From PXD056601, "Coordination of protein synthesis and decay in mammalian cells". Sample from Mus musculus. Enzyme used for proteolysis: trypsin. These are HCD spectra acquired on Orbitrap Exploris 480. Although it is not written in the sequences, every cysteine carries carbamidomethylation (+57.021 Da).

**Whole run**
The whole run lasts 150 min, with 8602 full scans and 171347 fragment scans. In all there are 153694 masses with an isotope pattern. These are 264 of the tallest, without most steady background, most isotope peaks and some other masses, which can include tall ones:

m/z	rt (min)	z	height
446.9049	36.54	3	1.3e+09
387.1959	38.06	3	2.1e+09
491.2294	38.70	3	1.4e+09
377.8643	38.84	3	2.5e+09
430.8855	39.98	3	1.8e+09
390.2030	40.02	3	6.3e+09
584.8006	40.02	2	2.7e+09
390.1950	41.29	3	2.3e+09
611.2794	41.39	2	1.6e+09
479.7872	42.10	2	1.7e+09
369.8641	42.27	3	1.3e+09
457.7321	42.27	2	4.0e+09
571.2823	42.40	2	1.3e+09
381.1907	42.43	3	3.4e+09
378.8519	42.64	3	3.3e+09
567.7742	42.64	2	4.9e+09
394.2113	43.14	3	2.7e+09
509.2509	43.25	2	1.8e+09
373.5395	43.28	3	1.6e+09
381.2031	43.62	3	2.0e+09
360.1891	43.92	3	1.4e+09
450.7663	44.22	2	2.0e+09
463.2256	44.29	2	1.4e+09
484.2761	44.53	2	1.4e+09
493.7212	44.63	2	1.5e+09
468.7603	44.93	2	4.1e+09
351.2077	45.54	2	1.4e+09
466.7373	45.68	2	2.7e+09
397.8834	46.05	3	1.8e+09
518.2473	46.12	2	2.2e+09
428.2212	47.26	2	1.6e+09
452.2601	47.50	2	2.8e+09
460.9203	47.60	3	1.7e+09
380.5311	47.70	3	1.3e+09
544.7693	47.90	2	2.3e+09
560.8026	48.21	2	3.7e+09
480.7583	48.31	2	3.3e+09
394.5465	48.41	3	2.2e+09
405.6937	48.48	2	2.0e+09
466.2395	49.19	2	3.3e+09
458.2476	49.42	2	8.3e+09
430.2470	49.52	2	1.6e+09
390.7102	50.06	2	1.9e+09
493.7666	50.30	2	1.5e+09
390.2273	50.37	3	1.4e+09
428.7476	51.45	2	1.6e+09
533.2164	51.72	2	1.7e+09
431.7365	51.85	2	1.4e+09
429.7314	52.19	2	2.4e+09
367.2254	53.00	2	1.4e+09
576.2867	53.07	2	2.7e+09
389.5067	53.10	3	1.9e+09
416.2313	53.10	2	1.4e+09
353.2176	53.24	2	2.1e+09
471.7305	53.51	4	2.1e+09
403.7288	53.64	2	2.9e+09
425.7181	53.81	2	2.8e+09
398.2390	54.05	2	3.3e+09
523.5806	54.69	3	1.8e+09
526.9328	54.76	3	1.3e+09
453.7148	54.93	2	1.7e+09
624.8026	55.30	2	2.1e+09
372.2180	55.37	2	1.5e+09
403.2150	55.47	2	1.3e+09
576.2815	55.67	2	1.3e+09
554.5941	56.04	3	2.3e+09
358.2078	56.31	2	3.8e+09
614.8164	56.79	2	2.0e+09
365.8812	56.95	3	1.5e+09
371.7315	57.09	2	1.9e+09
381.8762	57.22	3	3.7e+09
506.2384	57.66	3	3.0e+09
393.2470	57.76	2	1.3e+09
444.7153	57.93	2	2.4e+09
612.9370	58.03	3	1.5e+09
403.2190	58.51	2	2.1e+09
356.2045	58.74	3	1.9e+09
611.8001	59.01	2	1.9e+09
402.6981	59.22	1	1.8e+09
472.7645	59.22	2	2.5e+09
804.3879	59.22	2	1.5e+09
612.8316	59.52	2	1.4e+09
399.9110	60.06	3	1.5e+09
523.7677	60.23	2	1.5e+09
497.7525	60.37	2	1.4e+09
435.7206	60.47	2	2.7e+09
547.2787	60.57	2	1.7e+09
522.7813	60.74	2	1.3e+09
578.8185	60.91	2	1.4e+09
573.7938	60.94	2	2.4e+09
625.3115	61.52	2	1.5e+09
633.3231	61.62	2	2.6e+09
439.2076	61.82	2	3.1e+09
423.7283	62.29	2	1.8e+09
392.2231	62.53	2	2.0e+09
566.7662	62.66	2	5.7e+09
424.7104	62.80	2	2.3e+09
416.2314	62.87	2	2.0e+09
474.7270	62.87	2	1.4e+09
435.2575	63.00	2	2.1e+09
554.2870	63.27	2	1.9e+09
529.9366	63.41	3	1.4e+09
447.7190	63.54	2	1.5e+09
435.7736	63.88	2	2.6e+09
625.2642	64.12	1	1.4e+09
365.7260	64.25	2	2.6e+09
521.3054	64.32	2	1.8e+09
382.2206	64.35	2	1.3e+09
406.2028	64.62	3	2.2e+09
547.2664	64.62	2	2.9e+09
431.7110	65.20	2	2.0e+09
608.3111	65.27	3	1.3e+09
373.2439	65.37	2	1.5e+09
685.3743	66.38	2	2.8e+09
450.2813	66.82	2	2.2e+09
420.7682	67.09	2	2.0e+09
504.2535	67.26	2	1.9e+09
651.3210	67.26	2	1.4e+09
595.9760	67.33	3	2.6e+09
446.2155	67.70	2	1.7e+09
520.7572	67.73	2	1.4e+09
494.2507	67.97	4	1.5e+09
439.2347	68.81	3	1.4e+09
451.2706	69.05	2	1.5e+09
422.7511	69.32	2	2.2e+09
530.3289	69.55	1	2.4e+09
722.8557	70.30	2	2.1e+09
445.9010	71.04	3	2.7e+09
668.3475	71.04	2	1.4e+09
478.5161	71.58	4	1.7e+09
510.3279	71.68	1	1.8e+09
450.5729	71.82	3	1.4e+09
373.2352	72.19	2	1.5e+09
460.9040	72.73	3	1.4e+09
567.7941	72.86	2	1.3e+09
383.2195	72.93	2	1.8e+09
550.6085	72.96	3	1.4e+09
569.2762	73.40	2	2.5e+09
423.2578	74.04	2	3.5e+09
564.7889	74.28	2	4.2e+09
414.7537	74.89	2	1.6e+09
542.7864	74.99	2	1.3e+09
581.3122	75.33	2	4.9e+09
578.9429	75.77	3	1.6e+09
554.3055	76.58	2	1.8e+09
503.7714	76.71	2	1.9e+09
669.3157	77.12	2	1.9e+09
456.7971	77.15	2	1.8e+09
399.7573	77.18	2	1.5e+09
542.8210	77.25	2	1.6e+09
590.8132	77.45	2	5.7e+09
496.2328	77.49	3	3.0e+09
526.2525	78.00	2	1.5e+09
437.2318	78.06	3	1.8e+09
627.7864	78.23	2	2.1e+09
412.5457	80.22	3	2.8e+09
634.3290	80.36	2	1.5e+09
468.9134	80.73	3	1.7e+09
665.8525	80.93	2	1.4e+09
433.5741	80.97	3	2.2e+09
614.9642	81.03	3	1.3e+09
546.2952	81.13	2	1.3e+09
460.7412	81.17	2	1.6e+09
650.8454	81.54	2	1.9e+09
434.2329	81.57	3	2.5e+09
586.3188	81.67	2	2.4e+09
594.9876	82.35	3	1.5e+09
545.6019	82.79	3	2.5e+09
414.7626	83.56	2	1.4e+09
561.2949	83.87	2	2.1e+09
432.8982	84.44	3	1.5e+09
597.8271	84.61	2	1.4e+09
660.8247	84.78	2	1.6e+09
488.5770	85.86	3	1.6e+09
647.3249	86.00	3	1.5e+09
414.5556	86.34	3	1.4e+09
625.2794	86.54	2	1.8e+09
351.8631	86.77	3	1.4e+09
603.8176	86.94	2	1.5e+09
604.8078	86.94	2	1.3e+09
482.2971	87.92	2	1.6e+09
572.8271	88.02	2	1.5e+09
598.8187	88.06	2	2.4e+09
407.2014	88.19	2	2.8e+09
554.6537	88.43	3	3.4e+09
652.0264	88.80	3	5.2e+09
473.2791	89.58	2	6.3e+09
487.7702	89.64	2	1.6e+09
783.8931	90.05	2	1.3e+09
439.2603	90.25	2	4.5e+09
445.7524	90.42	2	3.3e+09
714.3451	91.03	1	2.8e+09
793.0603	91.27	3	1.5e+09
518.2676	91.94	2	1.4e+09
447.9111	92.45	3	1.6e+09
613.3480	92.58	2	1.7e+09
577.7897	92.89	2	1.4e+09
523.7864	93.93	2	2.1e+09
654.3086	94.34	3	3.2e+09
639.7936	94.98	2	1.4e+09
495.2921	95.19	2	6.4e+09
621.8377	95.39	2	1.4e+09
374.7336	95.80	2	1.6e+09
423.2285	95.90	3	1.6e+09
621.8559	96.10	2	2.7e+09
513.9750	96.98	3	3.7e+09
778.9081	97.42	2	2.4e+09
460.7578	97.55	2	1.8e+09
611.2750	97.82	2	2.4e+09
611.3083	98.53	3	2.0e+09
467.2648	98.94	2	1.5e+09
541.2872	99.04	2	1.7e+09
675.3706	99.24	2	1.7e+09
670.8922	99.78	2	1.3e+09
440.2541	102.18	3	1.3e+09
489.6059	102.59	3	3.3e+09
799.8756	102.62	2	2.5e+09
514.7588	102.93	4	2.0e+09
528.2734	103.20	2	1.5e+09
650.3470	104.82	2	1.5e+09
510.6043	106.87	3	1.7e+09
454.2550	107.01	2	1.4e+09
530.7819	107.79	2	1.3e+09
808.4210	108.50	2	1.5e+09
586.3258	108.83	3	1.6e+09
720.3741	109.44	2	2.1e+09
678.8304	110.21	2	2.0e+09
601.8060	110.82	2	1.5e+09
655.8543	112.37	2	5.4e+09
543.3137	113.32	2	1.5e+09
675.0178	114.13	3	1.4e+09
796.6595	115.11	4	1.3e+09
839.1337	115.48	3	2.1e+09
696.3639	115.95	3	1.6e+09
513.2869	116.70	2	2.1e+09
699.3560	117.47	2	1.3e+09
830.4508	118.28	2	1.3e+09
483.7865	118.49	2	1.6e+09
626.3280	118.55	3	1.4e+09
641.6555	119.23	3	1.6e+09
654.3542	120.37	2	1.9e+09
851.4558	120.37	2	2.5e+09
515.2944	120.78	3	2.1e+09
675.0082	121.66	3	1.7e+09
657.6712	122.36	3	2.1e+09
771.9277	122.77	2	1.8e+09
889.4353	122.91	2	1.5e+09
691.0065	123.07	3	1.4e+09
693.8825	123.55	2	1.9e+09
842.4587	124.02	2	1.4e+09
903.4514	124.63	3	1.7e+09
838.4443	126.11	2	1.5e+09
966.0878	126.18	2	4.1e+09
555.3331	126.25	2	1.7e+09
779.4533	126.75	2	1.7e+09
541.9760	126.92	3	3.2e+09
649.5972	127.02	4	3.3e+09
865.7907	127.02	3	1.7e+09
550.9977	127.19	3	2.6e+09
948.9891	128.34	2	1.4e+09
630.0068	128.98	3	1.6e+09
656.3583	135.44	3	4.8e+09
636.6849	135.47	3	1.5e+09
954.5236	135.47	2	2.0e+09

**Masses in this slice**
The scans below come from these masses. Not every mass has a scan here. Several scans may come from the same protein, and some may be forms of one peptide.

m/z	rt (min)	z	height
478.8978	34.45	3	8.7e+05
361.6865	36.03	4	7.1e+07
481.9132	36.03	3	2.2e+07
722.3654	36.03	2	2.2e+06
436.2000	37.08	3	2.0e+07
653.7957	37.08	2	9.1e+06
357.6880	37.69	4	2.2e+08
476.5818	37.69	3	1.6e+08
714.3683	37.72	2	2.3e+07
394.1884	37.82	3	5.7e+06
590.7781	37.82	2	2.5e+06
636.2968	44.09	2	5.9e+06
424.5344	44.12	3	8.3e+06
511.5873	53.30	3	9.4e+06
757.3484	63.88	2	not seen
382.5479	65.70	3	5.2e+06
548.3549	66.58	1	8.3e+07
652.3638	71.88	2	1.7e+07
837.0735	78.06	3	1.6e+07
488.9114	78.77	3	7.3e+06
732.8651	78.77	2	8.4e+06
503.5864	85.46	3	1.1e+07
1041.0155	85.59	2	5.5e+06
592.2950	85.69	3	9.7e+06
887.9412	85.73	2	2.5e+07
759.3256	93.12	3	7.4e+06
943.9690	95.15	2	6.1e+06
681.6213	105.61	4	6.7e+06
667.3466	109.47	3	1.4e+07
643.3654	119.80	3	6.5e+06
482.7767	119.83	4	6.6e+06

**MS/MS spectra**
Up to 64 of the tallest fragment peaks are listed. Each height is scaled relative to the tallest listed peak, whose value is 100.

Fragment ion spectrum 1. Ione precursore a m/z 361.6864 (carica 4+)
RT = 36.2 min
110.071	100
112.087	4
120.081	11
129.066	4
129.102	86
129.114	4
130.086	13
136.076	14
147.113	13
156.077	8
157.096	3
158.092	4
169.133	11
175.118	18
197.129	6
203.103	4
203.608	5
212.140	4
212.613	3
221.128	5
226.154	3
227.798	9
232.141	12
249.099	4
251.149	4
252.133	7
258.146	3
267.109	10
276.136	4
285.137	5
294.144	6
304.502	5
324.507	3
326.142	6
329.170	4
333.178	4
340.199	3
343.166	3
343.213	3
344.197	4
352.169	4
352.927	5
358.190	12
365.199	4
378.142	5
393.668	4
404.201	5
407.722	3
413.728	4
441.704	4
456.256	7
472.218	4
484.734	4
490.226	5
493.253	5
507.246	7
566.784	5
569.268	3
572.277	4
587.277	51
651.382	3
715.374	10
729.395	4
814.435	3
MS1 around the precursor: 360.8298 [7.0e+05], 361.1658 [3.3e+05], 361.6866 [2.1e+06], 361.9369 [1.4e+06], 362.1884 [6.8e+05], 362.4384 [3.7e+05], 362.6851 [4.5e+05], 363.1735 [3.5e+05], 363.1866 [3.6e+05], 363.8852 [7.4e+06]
Hits:
- M(+15.99)KQEPVKPEEGR [99%]
Ion assignments: 587.277 = y5, 175.118 = y1, 232.141 = y2, 358.190 = y6++, 715.374 = y6, 456.256 = y8++, 294.144 = y5++, 404.201 = b3, 304.502 = y8+++, 285.137 = y5-H2O++, 490.226 = y4, 276.136 = b2, 472.218 = y4-H2O, 212.140 = b2-CH4SO, 158.092 = y1-NH3, 112.087 = immonium R-NH3, 129.114 = immonium R, 407.722 = y7++, 569.268 = y5-H2O, 340.199 = b3-CH4SO, 814.435 = y7, 343.166 = y3-H2O

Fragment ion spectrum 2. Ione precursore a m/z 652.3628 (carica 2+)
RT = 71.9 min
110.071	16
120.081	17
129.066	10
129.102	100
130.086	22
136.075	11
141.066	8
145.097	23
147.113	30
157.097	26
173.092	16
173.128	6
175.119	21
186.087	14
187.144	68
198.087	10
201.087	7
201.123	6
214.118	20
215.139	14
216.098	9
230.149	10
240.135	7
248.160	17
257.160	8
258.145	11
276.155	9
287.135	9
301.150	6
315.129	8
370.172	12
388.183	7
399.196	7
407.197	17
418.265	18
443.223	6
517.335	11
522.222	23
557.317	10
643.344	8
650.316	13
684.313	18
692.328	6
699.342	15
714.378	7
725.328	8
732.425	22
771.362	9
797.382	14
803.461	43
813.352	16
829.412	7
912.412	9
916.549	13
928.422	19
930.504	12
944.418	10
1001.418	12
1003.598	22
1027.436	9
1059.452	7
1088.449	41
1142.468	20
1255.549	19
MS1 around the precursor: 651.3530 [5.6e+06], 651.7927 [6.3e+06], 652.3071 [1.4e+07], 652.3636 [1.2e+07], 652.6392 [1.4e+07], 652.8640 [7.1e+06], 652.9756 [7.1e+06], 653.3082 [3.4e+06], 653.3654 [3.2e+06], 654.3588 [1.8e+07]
Hits:
- TAQSIASQVGITK [99%]
Ion assignments: 129.102 = y1-H2O, 803.461 = y8, 147.113 = y1, 145.097 = a2, 732.425 = y7, 130.086 = y1-NH3, 418.265 = y4, 248.160 = y2, 173.092 = b2, 916.549 = y9, 370.172 = b4-H2O, 517.335 = y5, 557.317 = y11-H2O++, 230.149 = y2-H2O, 287.135 = internal AQS, 388.183 = b4, 301.150 = b3
Probably mixed in: VGGAEGTKLDDDFKDMEK, 3+, precursor 652.31. Ions: 157.097 = b2, 214.118 = b3, 276.155 = y2, 407.197 = y3, 522.222 = y4, 650.316 = y5, 797.382 = y6, 912.412 = y7, 1027.436 = y8, 1142.468 = y9, 1255.549 = y10

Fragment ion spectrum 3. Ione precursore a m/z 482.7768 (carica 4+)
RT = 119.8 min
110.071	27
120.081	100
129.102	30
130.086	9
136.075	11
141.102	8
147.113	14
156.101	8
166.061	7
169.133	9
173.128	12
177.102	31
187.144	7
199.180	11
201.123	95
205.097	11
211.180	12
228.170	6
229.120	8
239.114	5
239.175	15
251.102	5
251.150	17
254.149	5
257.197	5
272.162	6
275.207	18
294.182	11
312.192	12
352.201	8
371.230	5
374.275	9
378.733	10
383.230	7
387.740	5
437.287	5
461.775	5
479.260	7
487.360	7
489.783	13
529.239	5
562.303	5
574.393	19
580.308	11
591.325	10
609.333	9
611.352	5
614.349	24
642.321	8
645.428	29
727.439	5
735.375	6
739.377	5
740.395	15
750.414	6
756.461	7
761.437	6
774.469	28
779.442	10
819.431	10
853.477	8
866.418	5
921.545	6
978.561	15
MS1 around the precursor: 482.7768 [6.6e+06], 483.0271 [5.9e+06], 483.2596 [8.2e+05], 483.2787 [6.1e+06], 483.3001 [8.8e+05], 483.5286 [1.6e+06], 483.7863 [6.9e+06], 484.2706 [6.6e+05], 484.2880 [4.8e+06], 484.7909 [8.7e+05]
Hits:
- DIIHTIGSLGFEASLVKK [99%]
Ion assignments: 120.081 = immonium F, 201.123 = a2, 177.102 = internal GF-CO, 129.102 = y1-H2O, 645.428 = y6, 774.469 = y7, 110.071 = immonium H, 574.393 = y5, 275.207 = y2, 251.150 = internal IH, 978.561 = y9, 147.113 = y1, 489.783 = y9++, 205.097 = internal GF, 580.308 = b5, 378.733 = y7-H2O++, 819.431 = b8-H2O, 130.086 = y1-NH3, 374.275 = y3, 229.120 = b2, 487.360 = y4, 479.260 = b4, 756.461 = y7-H2O, 921.545 = y8, 272.162 = internal TIG, 750.414 = b7, 228.170 = internal VK, 254.149 = internal TIG-H2O, 562.303 = b5-H2O, 239.114 = internal HT, 371.230 = internal IGSL, 387.740 = y7++, 257.197 = y2-H2O

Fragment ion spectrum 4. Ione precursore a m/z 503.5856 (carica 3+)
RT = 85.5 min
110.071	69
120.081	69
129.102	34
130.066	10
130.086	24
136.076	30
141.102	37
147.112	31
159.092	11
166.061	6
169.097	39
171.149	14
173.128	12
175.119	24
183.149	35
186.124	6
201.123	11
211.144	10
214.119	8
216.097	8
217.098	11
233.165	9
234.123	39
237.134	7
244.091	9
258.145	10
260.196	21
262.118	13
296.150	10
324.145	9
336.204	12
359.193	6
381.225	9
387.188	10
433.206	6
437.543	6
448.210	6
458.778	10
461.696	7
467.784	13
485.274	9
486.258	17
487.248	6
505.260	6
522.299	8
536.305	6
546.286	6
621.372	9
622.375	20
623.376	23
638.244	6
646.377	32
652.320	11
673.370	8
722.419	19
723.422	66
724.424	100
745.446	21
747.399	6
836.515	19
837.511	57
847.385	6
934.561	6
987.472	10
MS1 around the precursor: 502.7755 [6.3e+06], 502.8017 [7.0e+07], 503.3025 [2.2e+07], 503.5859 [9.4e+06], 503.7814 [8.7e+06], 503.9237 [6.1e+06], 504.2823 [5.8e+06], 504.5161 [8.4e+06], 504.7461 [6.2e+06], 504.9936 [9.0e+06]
Hits:
- VVHWGPCHFLEK [80%]
Ion assignments: 120.081 = immonium F, 110.071 = immonium H, 129.102 = y1-H2O, 147.112 = y1, 130.086 = y1-NH3, 171.149 = a2, 336.204 = b3, 159.092 = immonium W, 987.472 = y8, 130.066 = y2-NH3++, 258.145 = y2-H2O, 673.370 = y5, 437.543 = y10+++, 536.305 = y4

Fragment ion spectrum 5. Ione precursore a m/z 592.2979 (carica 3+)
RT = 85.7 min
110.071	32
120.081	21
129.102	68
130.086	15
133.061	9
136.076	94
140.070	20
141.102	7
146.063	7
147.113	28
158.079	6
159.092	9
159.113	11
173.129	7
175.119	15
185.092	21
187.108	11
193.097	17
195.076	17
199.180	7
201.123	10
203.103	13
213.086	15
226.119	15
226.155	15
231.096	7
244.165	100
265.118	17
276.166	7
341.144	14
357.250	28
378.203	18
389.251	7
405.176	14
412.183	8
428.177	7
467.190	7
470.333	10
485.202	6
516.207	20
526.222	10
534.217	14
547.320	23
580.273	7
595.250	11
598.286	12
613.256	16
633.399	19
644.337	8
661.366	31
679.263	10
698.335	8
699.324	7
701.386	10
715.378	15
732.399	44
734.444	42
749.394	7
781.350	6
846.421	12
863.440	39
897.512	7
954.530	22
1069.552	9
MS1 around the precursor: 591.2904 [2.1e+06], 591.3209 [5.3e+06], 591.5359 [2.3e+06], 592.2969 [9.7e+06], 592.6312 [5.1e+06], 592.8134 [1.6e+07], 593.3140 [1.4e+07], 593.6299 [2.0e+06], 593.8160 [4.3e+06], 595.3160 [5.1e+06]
Hits:
- VSPQDANSLMANGTLTR [99%]
Ion assignments: 732.399 = y7, 863.440 = y8, 661.366 = y6, 547.320 = y5, 613.256 = internal PQDANS, 175.119 = y1, 715.378 = y7-NH3, 341.144 = internal PQD, 598.286 = b6, 846.421 = y8-NH3, 187.108 = b2, 159.113 = a2, 526.222 = internal PQDAN, 412.183 = internal PQDA, 644.337 = y6-NH3, 389.251 = y3, 580.273 = b6-H2O, 276.166 = y2, 428.177 = internal SPQD, 781.350 = b8-H2O

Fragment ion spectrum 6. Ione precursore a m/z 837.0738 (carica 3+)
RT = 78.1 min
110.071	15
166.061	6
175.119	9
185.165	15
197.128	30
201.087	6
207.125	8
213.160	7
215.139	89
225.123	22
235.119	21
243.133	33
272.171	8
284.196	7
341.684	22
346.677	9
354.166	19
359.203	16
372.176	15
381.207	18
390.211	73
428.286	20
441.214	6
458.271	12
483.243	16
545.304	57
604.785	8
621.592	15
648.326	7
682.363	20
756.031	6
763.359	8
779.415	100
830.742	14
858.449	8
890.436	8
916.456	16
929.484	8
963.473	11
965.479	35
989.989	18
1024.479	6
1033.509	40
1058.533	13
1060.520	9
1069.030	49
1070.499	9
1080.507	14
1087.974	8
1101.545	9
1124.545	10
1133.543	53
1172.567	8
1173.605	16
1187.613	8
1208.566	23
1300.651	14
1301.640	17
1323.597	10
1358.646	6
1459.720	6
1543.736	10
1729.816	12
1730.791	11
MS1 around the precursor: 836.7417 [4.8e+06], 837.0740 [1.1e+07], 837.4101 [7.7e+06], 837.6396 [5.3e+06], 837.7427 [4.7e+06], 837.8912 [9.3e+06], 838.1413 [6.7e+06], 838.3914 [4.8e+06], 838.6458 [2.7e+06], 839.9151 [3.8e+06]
Hits:
- ELEASFGRPVVDGADGEPHSVSPR isolated at M+1 [90%]
Ion assignments: 779.415 = y7, 215.139 = a2, 390.211 = y7++, 545.304 = y5, 1133.543 = y22++, 1069.030 = y21++, 1033.509 = y20++, 965.479 = y9, 243.133 = b2, 197.128 = internal PV, 1208.566 = y12, 225.123 = b2-H2O, 341.684 = y6++, 235.119 = internal PH, 682.363 = y6, 354.166 = b3-H2O, 989.989 = y19++, 381.207 = y7-H2O++, 359.203 = y3, 916.456 = y18++, 483.243 = y9++, 110.071 = immonium H, 372.176 = b3, 830.742 = prec-H2O+++, 1080.507 = y10, 1300.651 = b12, 458.271 = y4, 1729.816 = b17, 1124.545 = y22-H2O++, 1323.597 = y13, 1543.736 = b15, 1060.520 = y21-NH3++, 175.119 = y1, 604.785 = y12++, 890.436 = b8, 272.171 = y2, 207.125 = internal PH-CO, 756.031 = y22+++, 201.087 = internal EA

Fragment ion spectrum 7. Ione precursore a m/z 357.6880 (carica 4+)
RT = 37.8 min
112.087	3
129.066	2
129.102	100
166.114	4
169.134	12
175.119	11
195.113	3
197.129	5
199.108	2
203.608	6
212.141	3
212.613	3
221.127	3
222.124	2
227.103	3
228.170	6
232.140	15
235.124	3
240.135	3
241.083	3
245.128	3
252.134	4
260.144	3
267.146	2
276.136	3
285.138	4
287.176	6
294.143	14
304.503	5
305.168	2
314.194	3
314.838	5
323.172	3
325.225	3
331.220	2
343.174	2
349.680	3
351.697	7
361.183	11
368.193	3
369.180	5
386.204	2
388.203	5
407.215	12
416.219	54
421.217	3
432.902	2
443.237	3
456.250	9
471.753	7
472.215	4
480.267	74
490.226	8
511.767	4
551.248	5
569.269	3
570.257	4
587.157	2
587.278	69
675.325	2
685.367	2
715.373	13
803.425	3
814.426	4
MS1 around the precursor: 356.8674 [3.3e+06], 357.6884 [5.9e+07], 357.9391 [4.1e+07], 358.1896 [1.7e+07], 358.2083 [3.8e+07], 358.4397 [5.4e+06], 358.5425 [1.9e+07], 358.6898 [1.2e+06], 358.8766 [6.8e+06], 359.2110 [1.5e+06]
Against scan 1, this peptide measures about 15.99 Da lighter. Recurring here: that scan's y1, y2, y4, y5, y5++, y6, y8++ and y8+++. Moved by the same mass: scan 1's b2 to 260.144, b3 to 388.203.
Hits:
- MKQEPVKPEEGR [99%]
Ion assignments: 587.278 = y5, 232.140 = y2, 294.143 = y5++, 715.373 = y6, 361.183 = y3, 175.119 = y1, 456.250 = y8++, 490.226 = y4, 304.503 = y8+++, 388.203 = b3, 472.215 = y4-H2O, 285.138 = y5-H2O++, 511.767 = y9-H2O++, 570.257 = y5-NH3, 260.144 = b2, 569.269 = y5-H2O, 349.680 = y6-NH3++, 112.087 = immonium R-NH3, 368.193 = internal KQE-H2O, 325.225 = internal PVK, 343.174 = y3-H2O, 432.902 = y11+++, 386.204 = internal KQE

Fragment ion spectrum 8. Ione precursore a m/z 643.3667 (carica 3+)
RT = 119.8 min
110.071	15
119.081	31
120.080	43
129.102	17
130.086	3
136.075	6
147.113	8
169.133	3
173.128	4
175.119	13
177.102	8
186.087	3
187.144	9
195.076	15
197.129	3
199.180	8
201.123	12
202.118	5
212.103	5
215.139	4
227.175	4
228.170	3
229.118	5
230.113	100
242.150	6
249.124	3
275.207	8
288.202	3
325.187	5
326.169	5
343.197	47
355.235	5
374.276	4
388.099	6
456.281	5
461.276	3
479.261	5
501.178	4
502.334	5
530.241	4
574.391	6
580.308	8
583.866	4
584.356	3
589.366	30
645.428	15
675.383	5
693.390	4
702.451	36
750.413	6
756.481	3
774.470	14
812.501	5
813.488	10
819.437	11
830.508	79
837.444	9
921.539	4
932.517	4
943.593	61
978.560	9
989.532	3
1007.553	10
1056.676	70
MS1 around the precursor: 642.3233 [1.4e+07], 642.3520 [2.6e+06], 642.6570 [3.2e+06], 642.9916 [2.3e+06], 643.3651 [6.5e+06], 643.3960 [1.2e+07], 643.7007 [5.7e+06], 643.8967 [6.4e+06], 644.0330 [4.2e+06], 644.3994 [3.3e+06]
The same neutral mass as scan 3, at another charge and at about the same time. The peaks in common include that scan's y1, y2, y3, y5, y6, y7, y8 and y9.
Hits:
- DIIHTIGSLGFEASLVKK [99%]
Ion assignments: 120.080 = immonium F, 129.102 = y1-H2O, 110.071 = immonium H, 645.428 = y6, 774.470 = y7, 201.123 = a2, 819.437 = b8-H2O, 1007.553 = b10, 837.444 = b8, 978.560 = y9, 580.308 = b5, 275.207 = y2, 147.113 = y1, 574.391 = y5, 750.413 = b7, 229.118 = b2, 479.261 = b4, 675.383 = b6-H2O, 921.539 = y8, 693.390 = b6, 932.517 = b9-H2O, 374.276 = y3, 130.086 = y1-NH3, 989.532 = b10-H2O, 461.276 = y8++
Probably mixed in: TQLIQLSTLLR, 2+, precursor 643.40. Ions: 175.119 = y1, 230.113 = b2, 288.202 = y2, 343.197 = b3, 456.281 = b4, 502.334 = y4, 589.366 = y5, 702.451 = y6, 830.508 = y7, 943.593 = y8, 1056.676 = y9

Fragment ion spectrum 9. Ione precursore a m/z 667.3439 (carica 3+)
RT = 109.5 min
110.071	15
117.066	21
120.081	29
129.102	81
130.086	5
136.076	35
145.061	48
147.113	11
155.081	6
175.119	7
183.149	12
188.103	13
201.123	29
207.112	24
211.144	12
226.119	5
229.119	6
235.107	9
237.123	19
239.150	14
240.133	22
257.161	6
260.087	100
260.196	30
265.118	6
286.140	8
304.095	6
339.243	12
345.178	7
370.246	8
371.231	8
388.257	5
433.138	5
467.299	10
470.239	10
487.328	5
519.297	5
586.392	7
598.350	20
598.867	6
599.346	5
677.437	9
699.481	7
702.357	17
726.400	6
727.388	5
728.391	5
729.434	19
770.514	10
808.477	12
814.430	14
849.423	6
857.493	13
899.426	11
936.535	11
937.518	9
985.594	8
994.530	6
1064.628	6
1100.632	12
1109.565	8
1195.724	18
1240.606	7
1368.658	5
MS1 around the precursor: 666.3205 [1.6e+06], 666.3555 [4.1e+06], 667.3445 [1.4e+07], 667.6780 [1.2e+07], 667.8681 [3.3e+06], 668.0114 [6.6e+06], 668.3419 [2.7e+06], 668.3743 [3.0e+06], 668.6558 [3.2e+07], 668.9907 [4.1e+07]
Hits:
- SGDLGDMEPLKGAPLMQKI [99%]
Ion assignments: 260.087 = b3, 145.061 = b2, 260.196 = y2, 117.066 = a2, 729.434 = y6, 1195.724 = y11, 814.430 = y15++, 857.493 = y8, 467.299 = internal PLKGA, 985.594 = y9, 286.140 = internal GDL, 371.231 = y3-NH3, 370.246 = y3-H2O, 257.161 = internal KGA, 304.095 = internal GDM, 388.257 = y3, 519.297 = y4, 1368.658 = b14, 226.119 = internal GAP, 433.138 = internal GDME

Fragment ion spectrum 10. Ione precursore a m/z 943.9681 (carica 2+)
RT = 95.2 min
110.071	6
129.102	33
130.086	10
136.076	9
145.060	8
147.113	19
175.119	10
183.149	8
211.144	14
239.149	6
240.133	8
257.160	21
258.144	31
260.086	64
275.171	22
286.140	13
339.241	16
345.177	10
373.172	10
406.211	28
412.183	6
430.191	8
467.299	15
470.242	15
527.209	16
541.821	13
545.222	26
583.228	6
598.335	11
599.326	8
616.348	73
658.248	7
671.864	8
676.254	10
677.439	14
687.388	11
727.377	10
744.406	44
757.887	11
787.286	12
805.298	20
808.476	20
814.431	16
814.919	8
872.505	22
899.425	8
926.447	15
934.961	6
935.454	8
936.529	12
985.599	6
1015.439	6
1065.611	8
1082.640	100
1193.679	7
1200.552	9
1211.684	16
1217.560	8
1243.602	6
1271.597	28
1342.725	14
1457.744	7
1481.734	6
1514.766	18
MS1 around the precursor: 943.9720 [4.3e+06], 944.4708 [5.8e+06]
Relative to scan 9, the neutral mass is about 113.09 Da lighter. Shared peaks include scan 9's b2 and b3. Moved by the same mass: scan 9's y2 to 147.113 (y1 here), y3 to 275.171 (y2 here), y4 to 406.211 (y3 here), y6 to 616.348 (y5 here), y8 to 744.406 (y7 here).
Hits:
- SGDLGDMEPLKGAPLMQK [99%]
Ion assignments: 1082.640 = y10, 616.348 = y5, 260.086 = b3, 744.406 = y7, 129.102 = y1-H2O, 258.144 = y2-NH3, 1271.597 = b13, 406.211 = y3, 545.222 = b6, 872.505 = y8, 275.171 = y2, 257.160 = y2-H2O, 805.298 = b8, 147.113 = y1, 1514.766 = y14, 339.241 = internal PLK, 1211.684 = y11, 814.431 = y15++, 527.209 = b6-H2O, 467.299 = internal PLKGA, 470.242 = internal PLMQ, 211.144 = internal PL, 1342.725 = y12, 286.140 = internal GDL, 541.821 = y10++, 787.286 = b8-H2O, 757.887 = y14++, 687.388 = y6, 345.177 = a4, 727.377 = y7-NH3, 676.254 = b7, 130.086 = y1-NH3, 373.172 = b4, 1200.552 = b12, 599.326 = y5-NH3, 1065.611 = y10-NH3, 145.060 = b2, 671.864 = y12++, 183.149 = internal PL-CO, 430.191 = b5, 935.454 = prec-NH3++, 1193.679 = y11-H2O, 1457.744 = y13, 658.248 = b7-H2O, 1481.734 = b15, 412.183 = b5-H2O, 985.599 = y9, 1243.602 = a13, 1015.439 = b10, 934.961 = prec-H2O++

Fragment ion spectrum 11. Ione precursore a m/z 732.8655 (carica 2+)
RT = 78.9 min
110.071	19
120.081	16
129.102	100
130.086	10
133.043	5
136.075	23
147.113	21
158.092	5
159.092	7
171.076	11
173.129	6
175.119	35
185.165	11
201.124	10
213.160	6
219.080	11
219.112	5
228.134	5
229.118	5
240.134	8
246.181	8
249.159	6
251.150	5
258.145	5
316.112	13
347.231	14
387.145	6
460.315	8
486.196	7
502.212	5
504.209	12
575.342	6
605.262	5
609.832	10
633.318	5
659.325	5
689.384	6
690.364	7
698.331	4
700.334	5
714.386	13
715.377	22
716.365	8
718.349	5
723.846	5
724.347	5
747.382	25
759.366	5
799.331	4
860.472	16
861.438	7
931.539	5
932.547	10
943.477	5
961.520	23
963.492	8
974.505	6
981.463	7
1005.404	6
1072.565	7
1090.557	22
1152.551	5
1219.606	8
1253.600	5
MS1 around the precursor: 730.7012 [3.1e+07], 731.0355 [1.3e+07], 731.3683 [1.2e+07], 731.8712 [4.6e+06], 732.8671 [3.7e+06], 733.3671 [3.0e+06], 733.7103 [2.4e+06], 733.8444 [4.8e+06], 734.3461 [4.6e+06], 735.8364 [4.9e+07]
Hits:
- DMKETLGDDITVK [99%]
Ion assignments: 129.102 = y1-H2O, 747.382 = y7, 961.520 = y9, 1090.557 = y10, 147.113 = y1, 860.472 = y8, 347.231 = y3, 504.209 = b4, 219.080 = a2, 609.832 = y11++, 130.086 = y1-NH3, 460.315 = y4, 246.181 = y2, 1072.565 = y10-H2O, 486.196 = b4-H2O, 690.364 = y6, 1005.404 = b9, 575.342 = y5, 605.262 = b5, 724.347 = prec-NH3++, 700.334 = b6-H2O, 718.349 = b6

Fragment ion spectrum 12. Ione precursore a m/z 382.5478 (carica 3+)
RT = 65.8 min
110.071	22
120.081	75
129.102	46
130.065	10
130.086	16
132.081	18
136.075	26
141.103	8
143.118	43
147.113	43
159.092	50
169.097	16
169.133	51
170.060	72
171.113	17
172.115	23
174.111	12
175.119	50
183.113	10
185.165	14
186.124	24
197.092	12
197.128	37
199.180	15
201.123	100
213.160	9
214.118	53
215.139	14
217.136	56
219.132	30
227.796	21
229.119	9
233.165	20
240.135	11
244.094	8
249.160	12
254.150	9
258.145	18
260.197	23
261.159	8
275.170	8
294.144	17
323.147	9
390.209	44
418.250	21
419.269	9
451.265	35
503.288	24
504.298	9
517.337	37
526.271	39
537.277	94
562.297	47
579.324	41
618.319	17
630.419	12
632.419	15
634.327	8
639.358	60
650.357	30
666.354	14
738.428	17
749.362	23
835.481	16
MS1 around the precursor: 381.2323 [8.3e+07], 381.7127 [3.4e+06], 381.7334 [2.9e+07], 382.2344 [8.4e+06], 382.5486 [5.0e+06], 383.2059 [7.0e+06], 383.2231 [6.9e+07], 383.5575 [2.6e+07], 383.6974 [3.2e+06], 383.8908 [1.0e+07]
Hits:
- AVLLMDAEKR [70%]
Ion assignments: 175.119 = y1, 143.118 = a2, 503.288 = y4, 749.362 = y6, 618.319 = y5, 171.113 = b2
Probably mixed in: VNVPVIGGHAGK, 3+, precursor 383.22. Ions: 147.113 = y1, 214.118 = b2, 275.170 = y3, 526.271 = y6, 639.358 = y7, 738.428 = y8, 835.481 = y9

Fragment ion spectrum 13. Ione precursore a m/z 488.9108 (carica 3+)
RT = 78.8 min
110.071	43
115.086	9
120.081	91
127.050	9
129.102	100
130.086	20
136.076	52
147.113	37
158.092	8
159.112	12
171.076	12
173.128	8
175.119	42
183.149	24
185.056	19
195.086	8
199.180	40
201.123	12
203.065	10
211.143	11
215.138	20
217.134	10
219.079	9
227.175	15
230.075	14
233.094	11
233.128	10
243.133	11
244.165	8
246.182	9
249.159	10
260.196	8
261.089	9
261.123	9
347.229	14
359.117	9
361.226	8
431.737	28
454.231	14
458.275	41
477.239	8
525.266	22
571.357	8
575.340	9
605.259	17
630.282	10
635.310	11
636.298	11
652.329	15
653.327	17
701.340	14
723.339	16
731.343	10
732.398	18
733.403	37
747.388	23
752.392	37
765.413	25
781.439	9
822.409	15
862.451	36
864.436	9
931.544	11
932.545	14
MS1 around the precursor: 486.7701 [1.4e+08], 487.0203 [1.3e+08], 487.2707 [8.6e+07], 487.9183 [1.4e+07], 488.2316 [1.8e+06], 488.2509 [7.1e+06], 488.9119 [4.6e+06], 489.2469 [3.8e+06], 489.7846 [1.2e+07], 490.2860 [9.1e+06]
Same neutral mass as scan 11, at another charge and at about the same time. Shared peaks include that scan's b5, y1, y2, y3, y5 and y7.
Hits:
- DMKETLGDDITVK [90%]
Ion assignments: 129.102 = y1-H2O, 147.113 = y1, 747.388 = y7, 130.086 = y1-NH3, 605.259 = b5, 347.229 = y3, 219.079 = a2, 575.340 = y5, 246.182 = y2

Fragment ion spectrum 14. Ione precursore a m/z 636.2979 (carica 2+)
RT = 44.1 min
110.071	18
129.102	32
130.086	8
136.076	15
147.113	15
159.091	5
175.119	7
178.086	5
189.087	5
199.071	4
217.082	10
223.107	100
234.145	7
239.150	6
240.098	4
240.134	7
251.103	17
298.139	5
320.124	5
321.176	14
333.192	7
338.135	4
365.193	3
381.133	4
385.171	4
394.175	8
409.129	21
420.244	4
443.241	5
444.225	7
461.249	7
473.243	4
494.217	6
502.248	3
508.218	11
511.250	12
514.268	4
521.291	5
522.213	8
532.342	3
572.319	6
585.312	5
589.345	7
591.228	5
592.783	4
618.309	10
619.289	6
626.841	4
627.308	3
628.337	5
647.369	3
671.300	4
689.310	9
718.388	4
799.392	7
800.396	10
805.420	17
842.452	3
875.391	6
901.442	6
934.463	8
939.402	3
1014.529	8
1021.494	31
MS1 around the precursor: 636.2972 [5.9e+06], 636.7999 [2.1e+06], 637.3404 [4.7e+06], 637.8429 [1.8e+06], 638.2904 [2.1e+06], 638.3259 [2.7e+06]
Hits:
- SYSESEKQWK [99%]
Ion assignments: 223.107 = a2, 129.102 = y1-H2O, 1021.494 = y8, 251.103 = b2, 805.420 = y6, 147.113 = y1, 136.076 = immonium Y, 511.250 = y8++, 217.082 = internal SE, 934.463 = y7, 130.086 = y1-NH3, 333.192 = y2, 589.345 = y4, 444.225 = y3-NH3, 461.249 = y3, 572.319 = y4-NH3, 443.241 = y3-H2O, 189.087 = internal SE-CO, 320.124 = b3-H2O, 159.091 = immonium W, 338.135 = b3, 592.783 = y9++, 718.388 = y5, 199.071 = internal SE-H2O, 939.402 = b8, 502.248 = y8-H2O++

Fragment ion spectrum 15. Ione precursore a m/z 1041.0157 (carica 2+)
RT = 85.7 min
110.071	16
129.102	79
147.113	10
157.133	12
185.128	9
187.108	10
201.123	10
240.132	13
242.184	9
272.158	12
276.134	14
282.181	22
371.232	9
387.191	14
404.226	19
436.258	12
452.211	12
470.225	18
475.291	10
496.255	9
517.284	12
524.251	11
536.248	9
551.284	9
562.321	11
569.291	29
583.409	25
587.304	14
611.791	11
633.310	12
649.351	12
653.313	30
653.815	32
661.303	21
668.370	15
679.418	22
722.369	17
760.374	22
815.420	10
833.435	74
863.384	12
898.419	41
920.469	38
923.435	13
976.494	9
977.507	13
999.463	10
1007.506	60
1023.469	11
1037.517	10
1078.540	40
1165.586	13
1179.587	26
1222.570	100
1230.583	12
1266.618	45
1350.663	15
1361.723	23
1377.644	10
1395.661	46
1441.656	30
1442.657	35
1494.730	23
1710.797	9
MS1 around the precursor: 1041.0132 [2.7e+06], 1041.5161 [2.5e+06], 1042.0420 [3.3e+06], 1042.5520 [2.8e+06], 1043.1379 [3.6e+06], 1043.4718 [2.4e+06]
Hits:
- VSIASEVESTASSPSSSSLQK [99%]
Ion assignments: 129.102 = y1-H2O, 833.435 = y8, 1007.506 = y10, 1395.661 = y14, 1266.618 = y13, 1078.540 = y11, 920.469 = y9, 569.291 = b6-H2O, 1179.587 = y12, 1494.730 = y15, 282.181 = b3-H2O, 587.304 = b6, 387.191 = internal ASEV, 1230.583 = b13-H2O, 272.158 = internal SIA, 649.351 = y6, 562.321 = y5, 1377.644 = y14-H2O, 475.291 = y4, 187.108 = b2, 147.113 = y1, 815.420 = b8, 371.232 = b4, 1710.797 = y17

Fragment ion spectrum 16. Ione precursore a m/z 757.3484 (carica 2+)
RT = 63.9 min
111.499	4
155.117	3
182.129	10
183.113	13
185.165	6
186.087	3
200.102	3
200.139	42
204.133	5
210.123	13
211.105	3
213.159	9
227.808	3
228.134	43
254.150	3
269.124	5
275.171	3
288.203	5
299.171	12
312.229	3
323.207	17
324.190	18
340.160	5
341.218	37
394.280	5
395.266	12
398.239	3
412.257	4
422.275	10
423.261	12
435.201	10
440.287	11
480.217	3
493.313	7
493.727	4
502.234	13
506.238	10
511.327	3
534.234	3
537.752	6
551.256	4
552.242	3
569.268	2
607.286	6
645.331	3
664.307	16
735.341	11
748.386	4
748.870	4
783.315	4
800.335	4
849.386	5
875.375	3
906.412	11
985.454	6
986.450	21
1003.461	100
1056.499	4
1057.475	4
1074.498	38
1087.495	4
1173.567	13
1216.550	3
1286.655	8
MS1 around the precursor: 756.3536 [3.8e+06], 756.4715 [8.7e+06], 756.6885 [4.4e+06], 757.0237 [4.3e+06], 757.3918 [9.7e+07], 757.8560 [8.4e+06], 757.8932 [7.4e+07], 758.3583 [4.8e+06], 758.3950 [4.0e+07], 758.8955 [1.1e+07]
Hits: unassigned
Some peaks fit a peptide that may have been co-isolated: QVLVAPGNAGTACAGK, 2+, precursor 757.39. Ions: 204.133 = y2, 228.134 = b2, 275.171 = y3, 341.218 = b3, 435.201 = y4, 440.287 = b4, 506.238 = y5, 511.327 = b5, 607.286 = y6, 664.307 = y7, 735.341 = y8, 849.386 = y9, 906.412 = y10, 1003.461 = y11, 1074.498 = y12, 1173.567 = y13, 1286.655 = y14

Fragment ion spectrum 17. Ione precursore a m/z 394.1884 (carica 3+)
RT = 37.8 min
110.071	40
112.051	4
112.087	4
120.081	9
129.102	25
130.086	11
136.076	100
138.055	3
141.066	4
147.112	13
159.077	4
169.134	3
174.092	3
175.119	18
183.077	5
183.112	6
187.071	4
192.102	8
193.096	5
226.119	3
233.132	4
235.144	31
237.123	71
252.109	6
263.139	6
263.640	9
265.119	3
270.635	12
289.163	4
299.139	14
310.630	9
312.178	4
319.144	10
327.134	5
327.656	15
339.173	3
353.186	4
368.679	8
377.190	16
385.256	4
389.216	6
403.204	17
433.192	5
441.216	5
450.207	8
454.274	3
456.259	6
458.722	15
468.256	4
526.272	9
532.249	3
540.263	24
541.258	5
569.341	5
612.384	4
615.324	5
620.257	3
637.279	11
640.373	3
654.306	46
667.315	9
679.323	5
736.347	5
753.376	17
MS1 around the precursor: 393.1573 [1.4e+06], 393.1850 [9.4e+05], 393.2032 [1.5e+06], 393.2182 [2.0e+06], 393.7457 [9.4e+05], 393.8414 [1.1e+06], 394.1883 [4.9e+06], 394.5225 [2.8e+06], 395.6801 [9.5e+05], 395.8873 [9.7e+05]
Hits:
- TYYVNHNNR [99%]
Ion assignments: 136.076 = immonium Y, 237.123 = a2, 654.306 = y5, 110.071 = immonium H, 235.144 = internal YV-CO, 540.263 = y4, 175.119 = y1, 753.376 = y6, 403.204 = y3, 377.190 = y6++, 327.656 = y5++, 458.722 = y7++, 299.139 = internal YY-CO, 270.635 = y4++, 637.279 = y5-NH3, 319.144 = y5-NH3++, 450.207 = y7-NH3++, 368.679 = y6-NH3++, 252.109 = internal NH, 263.139 = internal YV, 327.134 = internal YY, 736.347 = y6-NH3, 289.163 = y2, 112.087 = immonium R-NH3, 265.119 = b2

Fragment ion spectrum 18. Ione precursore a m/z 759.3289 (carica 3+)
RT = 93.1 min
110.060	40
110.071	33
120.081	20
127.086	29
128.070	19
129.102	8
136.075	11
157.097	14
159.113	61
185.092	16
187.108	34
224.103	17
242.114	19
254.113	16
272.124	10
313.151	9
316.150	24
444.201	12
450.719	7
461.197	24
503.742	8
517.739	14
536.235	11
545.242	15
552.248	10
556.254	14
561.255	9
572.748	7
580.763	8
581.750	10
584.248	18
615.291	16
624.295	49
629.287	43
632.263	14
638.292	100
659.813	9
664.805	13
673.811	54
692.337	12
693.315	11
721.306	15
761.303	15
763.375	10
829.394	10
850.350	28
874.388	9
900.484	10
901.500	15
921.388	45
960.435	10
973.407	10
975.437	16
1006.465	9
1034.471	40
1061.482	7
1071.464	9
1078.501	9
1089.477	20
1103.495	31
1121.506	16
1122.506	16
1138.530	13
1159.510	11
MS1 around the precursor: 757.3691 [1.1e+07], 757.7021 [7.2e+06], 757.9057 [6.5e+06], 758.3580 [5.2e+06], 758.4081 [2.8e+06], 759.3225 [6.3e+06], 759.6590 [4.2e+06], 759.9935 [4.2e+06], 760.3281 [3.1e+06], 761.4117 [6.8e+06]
Hits:
- SPSYPSDSTTMFTIEGMHCK [90%]
Ion assignments: 921.388 = y16++, 110.071 = immonium H, 120.081 = immonium F, 254.113 = b3-H2O, 185.092 = b2, 1122.506 = y9, 975.437 = y8, 761.303 = y6, 632.263 = y5, 157.097 = a2, 444.201 = y3, 136.075 = immonium Y, 272.124 = b3, 874.388 = y7, 129.102 = y1-H2O

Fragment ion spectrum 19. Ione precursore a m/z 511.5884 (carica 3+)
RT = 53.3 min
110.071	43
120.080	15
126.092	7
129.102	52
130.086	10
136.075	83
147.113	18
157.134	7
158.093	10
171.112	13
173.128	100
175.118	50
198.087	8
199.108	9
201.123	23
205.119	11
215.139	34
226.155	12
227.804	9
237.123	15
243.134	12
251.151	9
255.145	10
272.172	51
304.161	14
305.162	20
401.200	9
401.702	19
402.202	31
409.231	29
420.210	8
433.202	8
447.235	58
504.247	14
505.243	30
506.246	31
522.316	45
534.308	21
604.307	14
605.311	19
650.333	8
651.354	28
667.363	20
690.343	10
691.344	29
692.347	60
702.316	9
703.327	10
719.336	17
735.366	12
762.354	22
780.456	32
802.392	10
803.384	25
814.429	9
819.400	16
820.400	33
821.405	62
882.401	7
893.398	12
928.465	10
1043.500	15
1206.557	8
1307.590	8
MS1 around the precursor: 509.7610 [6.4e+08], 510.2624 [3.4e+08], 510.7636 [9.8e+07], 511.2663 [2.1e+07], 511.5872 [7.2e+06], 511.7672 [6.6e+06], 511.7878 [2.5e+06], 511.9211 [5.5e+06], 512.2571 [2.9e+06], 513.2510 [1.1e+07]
Hits:
- KPTYDNYELHPR [99%]
Ion assignments: 136.075 = immonium Y, 272.172 = y2, 175.118 = y1, 522.316 = y4, 110.071 = immonium H, 409.231 = y3, 691.344 = a6, 651.354 = y5, 719.336 = b6, 237.123 = b4-NH3++, 1043.500 = y8, 226.155 = b2, 205.119 = y3++, 158.093 = y1-NH3, 928.465 = y7, 255.145 = y2-NH3, 814.429 = y6, 702.316 = b6-NH3, 1206.557 = y9, 1307.590 = y10, 882.401 = b7

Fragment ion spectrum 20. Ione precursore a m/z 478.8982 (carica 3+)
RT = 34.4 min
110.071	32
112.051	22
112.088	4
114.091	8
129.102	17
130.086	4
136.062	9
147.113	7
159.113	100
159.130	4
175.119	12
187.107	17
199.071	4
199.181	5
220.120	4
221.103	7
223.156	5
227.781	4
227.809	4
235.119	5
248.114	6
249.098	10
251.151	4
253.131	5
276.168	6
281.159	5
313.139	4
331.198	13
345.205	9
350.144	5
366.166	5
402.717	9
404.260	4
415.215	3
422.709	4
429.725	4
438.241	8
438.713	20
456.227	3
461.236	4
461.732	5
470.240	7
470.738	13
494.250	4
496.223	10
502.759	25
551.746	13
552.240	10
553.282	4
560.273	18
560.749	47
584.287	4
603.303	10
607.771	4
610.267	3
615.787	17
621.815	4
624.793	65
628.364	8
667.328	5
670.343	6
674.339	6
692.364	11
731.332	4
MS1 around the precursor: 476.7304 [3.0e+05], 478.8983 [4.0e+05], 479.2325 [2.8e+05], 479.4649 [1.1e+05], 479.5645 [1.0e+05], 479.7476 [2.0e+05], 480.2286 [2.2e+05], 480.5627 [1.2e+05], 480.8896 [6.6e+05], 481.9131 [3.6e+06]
Hits:
- SVEDAEDRETRK [99%]
Ion assignments: 159.113 = a2, 624.793 = y10++, 502.759 = y8++, 560.273 = y9++, 187.107 = b2, 615.787 = y10-H2O++, 129.102 = y1-H2O, 402.717 = y6++, 345.205 = y5++, 147.113 = y1, 404.260 = y3, 130.086 = y1-NH3, 494.250 = y8-NH3++, 112.088 = immonium R-NH3

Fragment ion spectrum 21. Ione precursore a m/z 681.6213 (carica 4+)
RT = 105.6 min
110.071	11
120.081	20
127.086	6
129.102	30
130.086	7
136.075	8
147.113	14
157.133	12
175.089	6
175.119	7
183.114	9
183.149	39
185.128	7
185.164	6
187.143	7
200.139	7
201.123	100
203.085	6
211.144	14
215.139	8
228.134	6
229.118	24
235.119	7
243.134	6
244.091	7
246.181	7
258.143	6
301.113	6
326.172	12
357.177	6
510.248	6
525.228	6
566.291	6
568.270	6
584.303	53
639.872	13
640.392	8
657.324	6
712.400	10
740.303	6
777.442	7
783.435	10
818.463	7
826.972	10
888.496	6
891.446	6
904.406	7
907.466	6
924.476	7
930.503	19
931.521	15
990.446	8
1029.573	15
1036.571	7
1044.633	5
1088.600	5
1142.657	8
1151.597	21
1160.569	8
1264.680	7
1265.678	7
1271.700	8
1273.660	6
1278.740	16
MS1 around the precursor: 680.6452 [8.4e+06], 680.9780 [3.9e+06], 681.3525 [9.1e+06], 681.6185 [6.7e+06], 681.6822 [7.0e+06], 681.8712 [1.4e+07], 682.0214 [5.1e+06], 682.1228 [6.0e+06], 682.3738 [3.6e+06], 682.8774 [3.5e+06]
Hits:
- VSLDNQEATIVFQPHLITAEEIKK [90%]
Ion assignments: 129.102 = y1-H2O, 120.081 = immonium F, 1278.740 = y11, 147.113 = y1, 639.872 = y11++, 110.071 = immonium H, 826.972 = y14++, 818.463 = y7, 777.442 = y13++, 130.086 = y1-NH3, 657.324 = b6, 1044.633 = y9
Probably mixed in: DLEGENIEIVFAKPPDQK, 3+, precursor 681.35. Ions: 229.118 = b2, 584.303 = y5, 712.400 = y6, 783.435 = y7, 930.503 = y8, 1029.573 = y9, 1142.657 = y10, 1271.700 = y11

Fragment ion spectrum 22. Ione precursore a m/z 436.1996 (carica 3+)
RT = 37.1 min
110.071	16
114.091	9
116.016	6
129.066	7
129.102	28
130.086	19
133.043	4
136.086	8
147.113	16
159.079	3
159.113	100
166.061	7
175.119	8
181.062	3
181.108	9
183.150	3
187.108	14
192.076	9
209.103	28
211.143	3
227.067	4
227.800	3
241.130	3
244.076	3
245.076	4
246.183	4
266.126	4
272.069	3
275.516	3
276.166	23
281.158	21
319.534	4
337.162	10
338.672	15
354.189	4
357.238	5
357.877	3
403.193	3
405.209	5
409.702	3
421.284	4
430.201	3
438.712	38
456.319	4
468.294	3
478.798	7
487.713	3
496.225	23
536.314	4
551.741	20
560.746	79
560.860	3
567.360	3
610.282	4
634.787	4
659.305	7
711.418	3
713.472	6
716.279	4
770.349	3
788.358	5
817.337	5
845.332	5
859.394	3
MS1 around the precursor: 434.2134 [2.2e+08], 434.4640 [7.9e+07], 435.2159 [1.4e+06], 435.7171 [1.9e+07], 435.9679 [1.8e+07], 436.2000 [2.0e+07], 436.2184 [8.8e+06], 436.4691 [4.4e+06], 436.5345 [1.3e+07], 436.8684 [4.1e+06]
Relative to scan 20, this peptide measures about 128.10 Da lighter. Recurring here: scan 20's b2. Moved by the same mass, divided by the ion's charge: that scan's y3 to 276.166 (y2 here), y5++ to 281.158 (y4++ here), y6++ to 338.672 (y5++ here), y8++ to 438.712 (y7++ here), y9++ to 496.225 (y8++ here).
Hits:
- SVEDAEDRETR [99%]
Ion assignments: 159.113 = a2, 560.746 = y9++, 438.712 = y7++, 276.166 = y2, 496.225 = y8++, 281.158 = y4++, 551.741 = y9-H2O++, 338.672 = y5++, 187.108 = b2, 175.119 = y1, 659.305 = y5-NH3, 788.358 = y6-NH3, 405.209 = y3, 245.076 = internal ED, 610.282 = y10++, 227.067 = internal ED-H2O, 430.201 = prec-H2O+++, 487.713 = y8-NH3++, 859.394 = y7-NH3, 403.193 = y6++

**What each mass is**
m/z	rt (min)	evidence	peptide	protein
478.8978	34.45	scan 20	SVEDAEDRETRK	Sppl2a
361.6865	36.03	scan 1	M(+15.99)KQEPVKPEEGR	Rhoa
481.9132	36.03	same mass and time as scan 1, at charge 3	M(+15.99)KQEPVKPEEGR	Rhoa
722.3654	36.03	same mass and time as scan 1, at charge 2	M(+15.99)KQEPVKPEEGR	Rhoa
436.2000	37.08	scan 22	SVEDAEDRETR	Sppl2a
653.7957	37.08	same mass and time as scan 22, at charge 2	SVEDAEDRETR	Sppl2a
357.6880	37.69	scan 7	MKQEPVKPEEGR	Rhoa
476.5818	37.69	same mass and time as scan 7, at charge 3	MKQEPVKPEEGR	Rhoa
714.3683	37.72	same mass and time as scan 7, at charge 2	MKQEPVKPEEGR	Rhoa
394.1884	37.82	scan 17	TYYVNHNNR	Nedd4l
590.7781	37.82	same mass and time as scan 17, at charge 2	TYYVNHNNR	Nedd4l
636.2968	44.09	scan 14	SYSESEKQWK	Cdkn2aipnl
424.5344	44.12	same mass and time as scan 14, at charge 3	SYSESEKQWK	Cdkn2aipnl
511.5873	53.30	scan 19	KPTYDNYELHPR	Atp7a
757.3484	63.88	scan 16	unknown	-
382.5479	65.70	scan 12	AVLLMDAEKR (uncertain)	Nedd4l, if the peptide is right
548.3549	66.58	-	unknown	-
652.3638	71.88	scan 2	TAQSIASQVGITK	a variant or close relative of Atp7a
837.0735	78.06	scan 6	ELEASFGRPVVDGADGEPHSVSPR isolated at M+1	-
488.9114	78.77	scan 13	DMKETLGDDITVK	Sppl2a
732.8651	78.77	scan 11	DMKETLGDDITVK	Sppl2a
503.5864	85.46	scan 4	VVHWGPCHFLEK (uncertain)	Sppl2a, if the peptide is right
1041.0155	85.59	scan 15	VSIASEVESTASSPSSSSLQK	Atp7a
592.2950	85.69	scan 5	VSPQDANSLMANGTLTR	Ctnnd1
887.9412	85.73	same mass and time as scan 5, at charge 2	VSPQDANSLMANGTLTR	Ctnnd1
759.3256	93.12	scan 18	SPSYPSDSTTMFTIEGMHCK	Atp7a
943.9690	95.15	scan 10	SGDLGDMEPLKGAPLMQK	Ctnnd1
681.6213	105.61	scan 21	VSLDNQEATIVFQPHLITAEEIKK	Atp7a
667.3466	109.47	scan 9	SGDLGDMEPLKGAPLMQKI	Ctnnd1
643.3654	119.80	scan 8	DIIHTIGSLGFEASLVKK	Atp7a
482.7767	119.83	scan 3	DIIHTIGSLGFEASLVKK	Atp7a

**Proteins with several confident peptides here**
- Scans 2, 3, 8, 15, 18, 19 and 21: 6 peptides of Copper-transporting ATPase 1 (Atp7a, Q64430) or of its close relatives.
- Scans 5, 9 and 10: 3 peptides of Catenin delta-1 (Ctnnd1, P30999). These scans cover residues 46-62 and 920-938 of its 938 residues.
- Scans 11, 13, 20 and 22: 3 peptides of Signal peptide peptidase-like 2A (Sppl2a, Q9JJF9). These scans cover residues 150-162 and 203-214 of its 523 residues. Scan 4 may belong here too.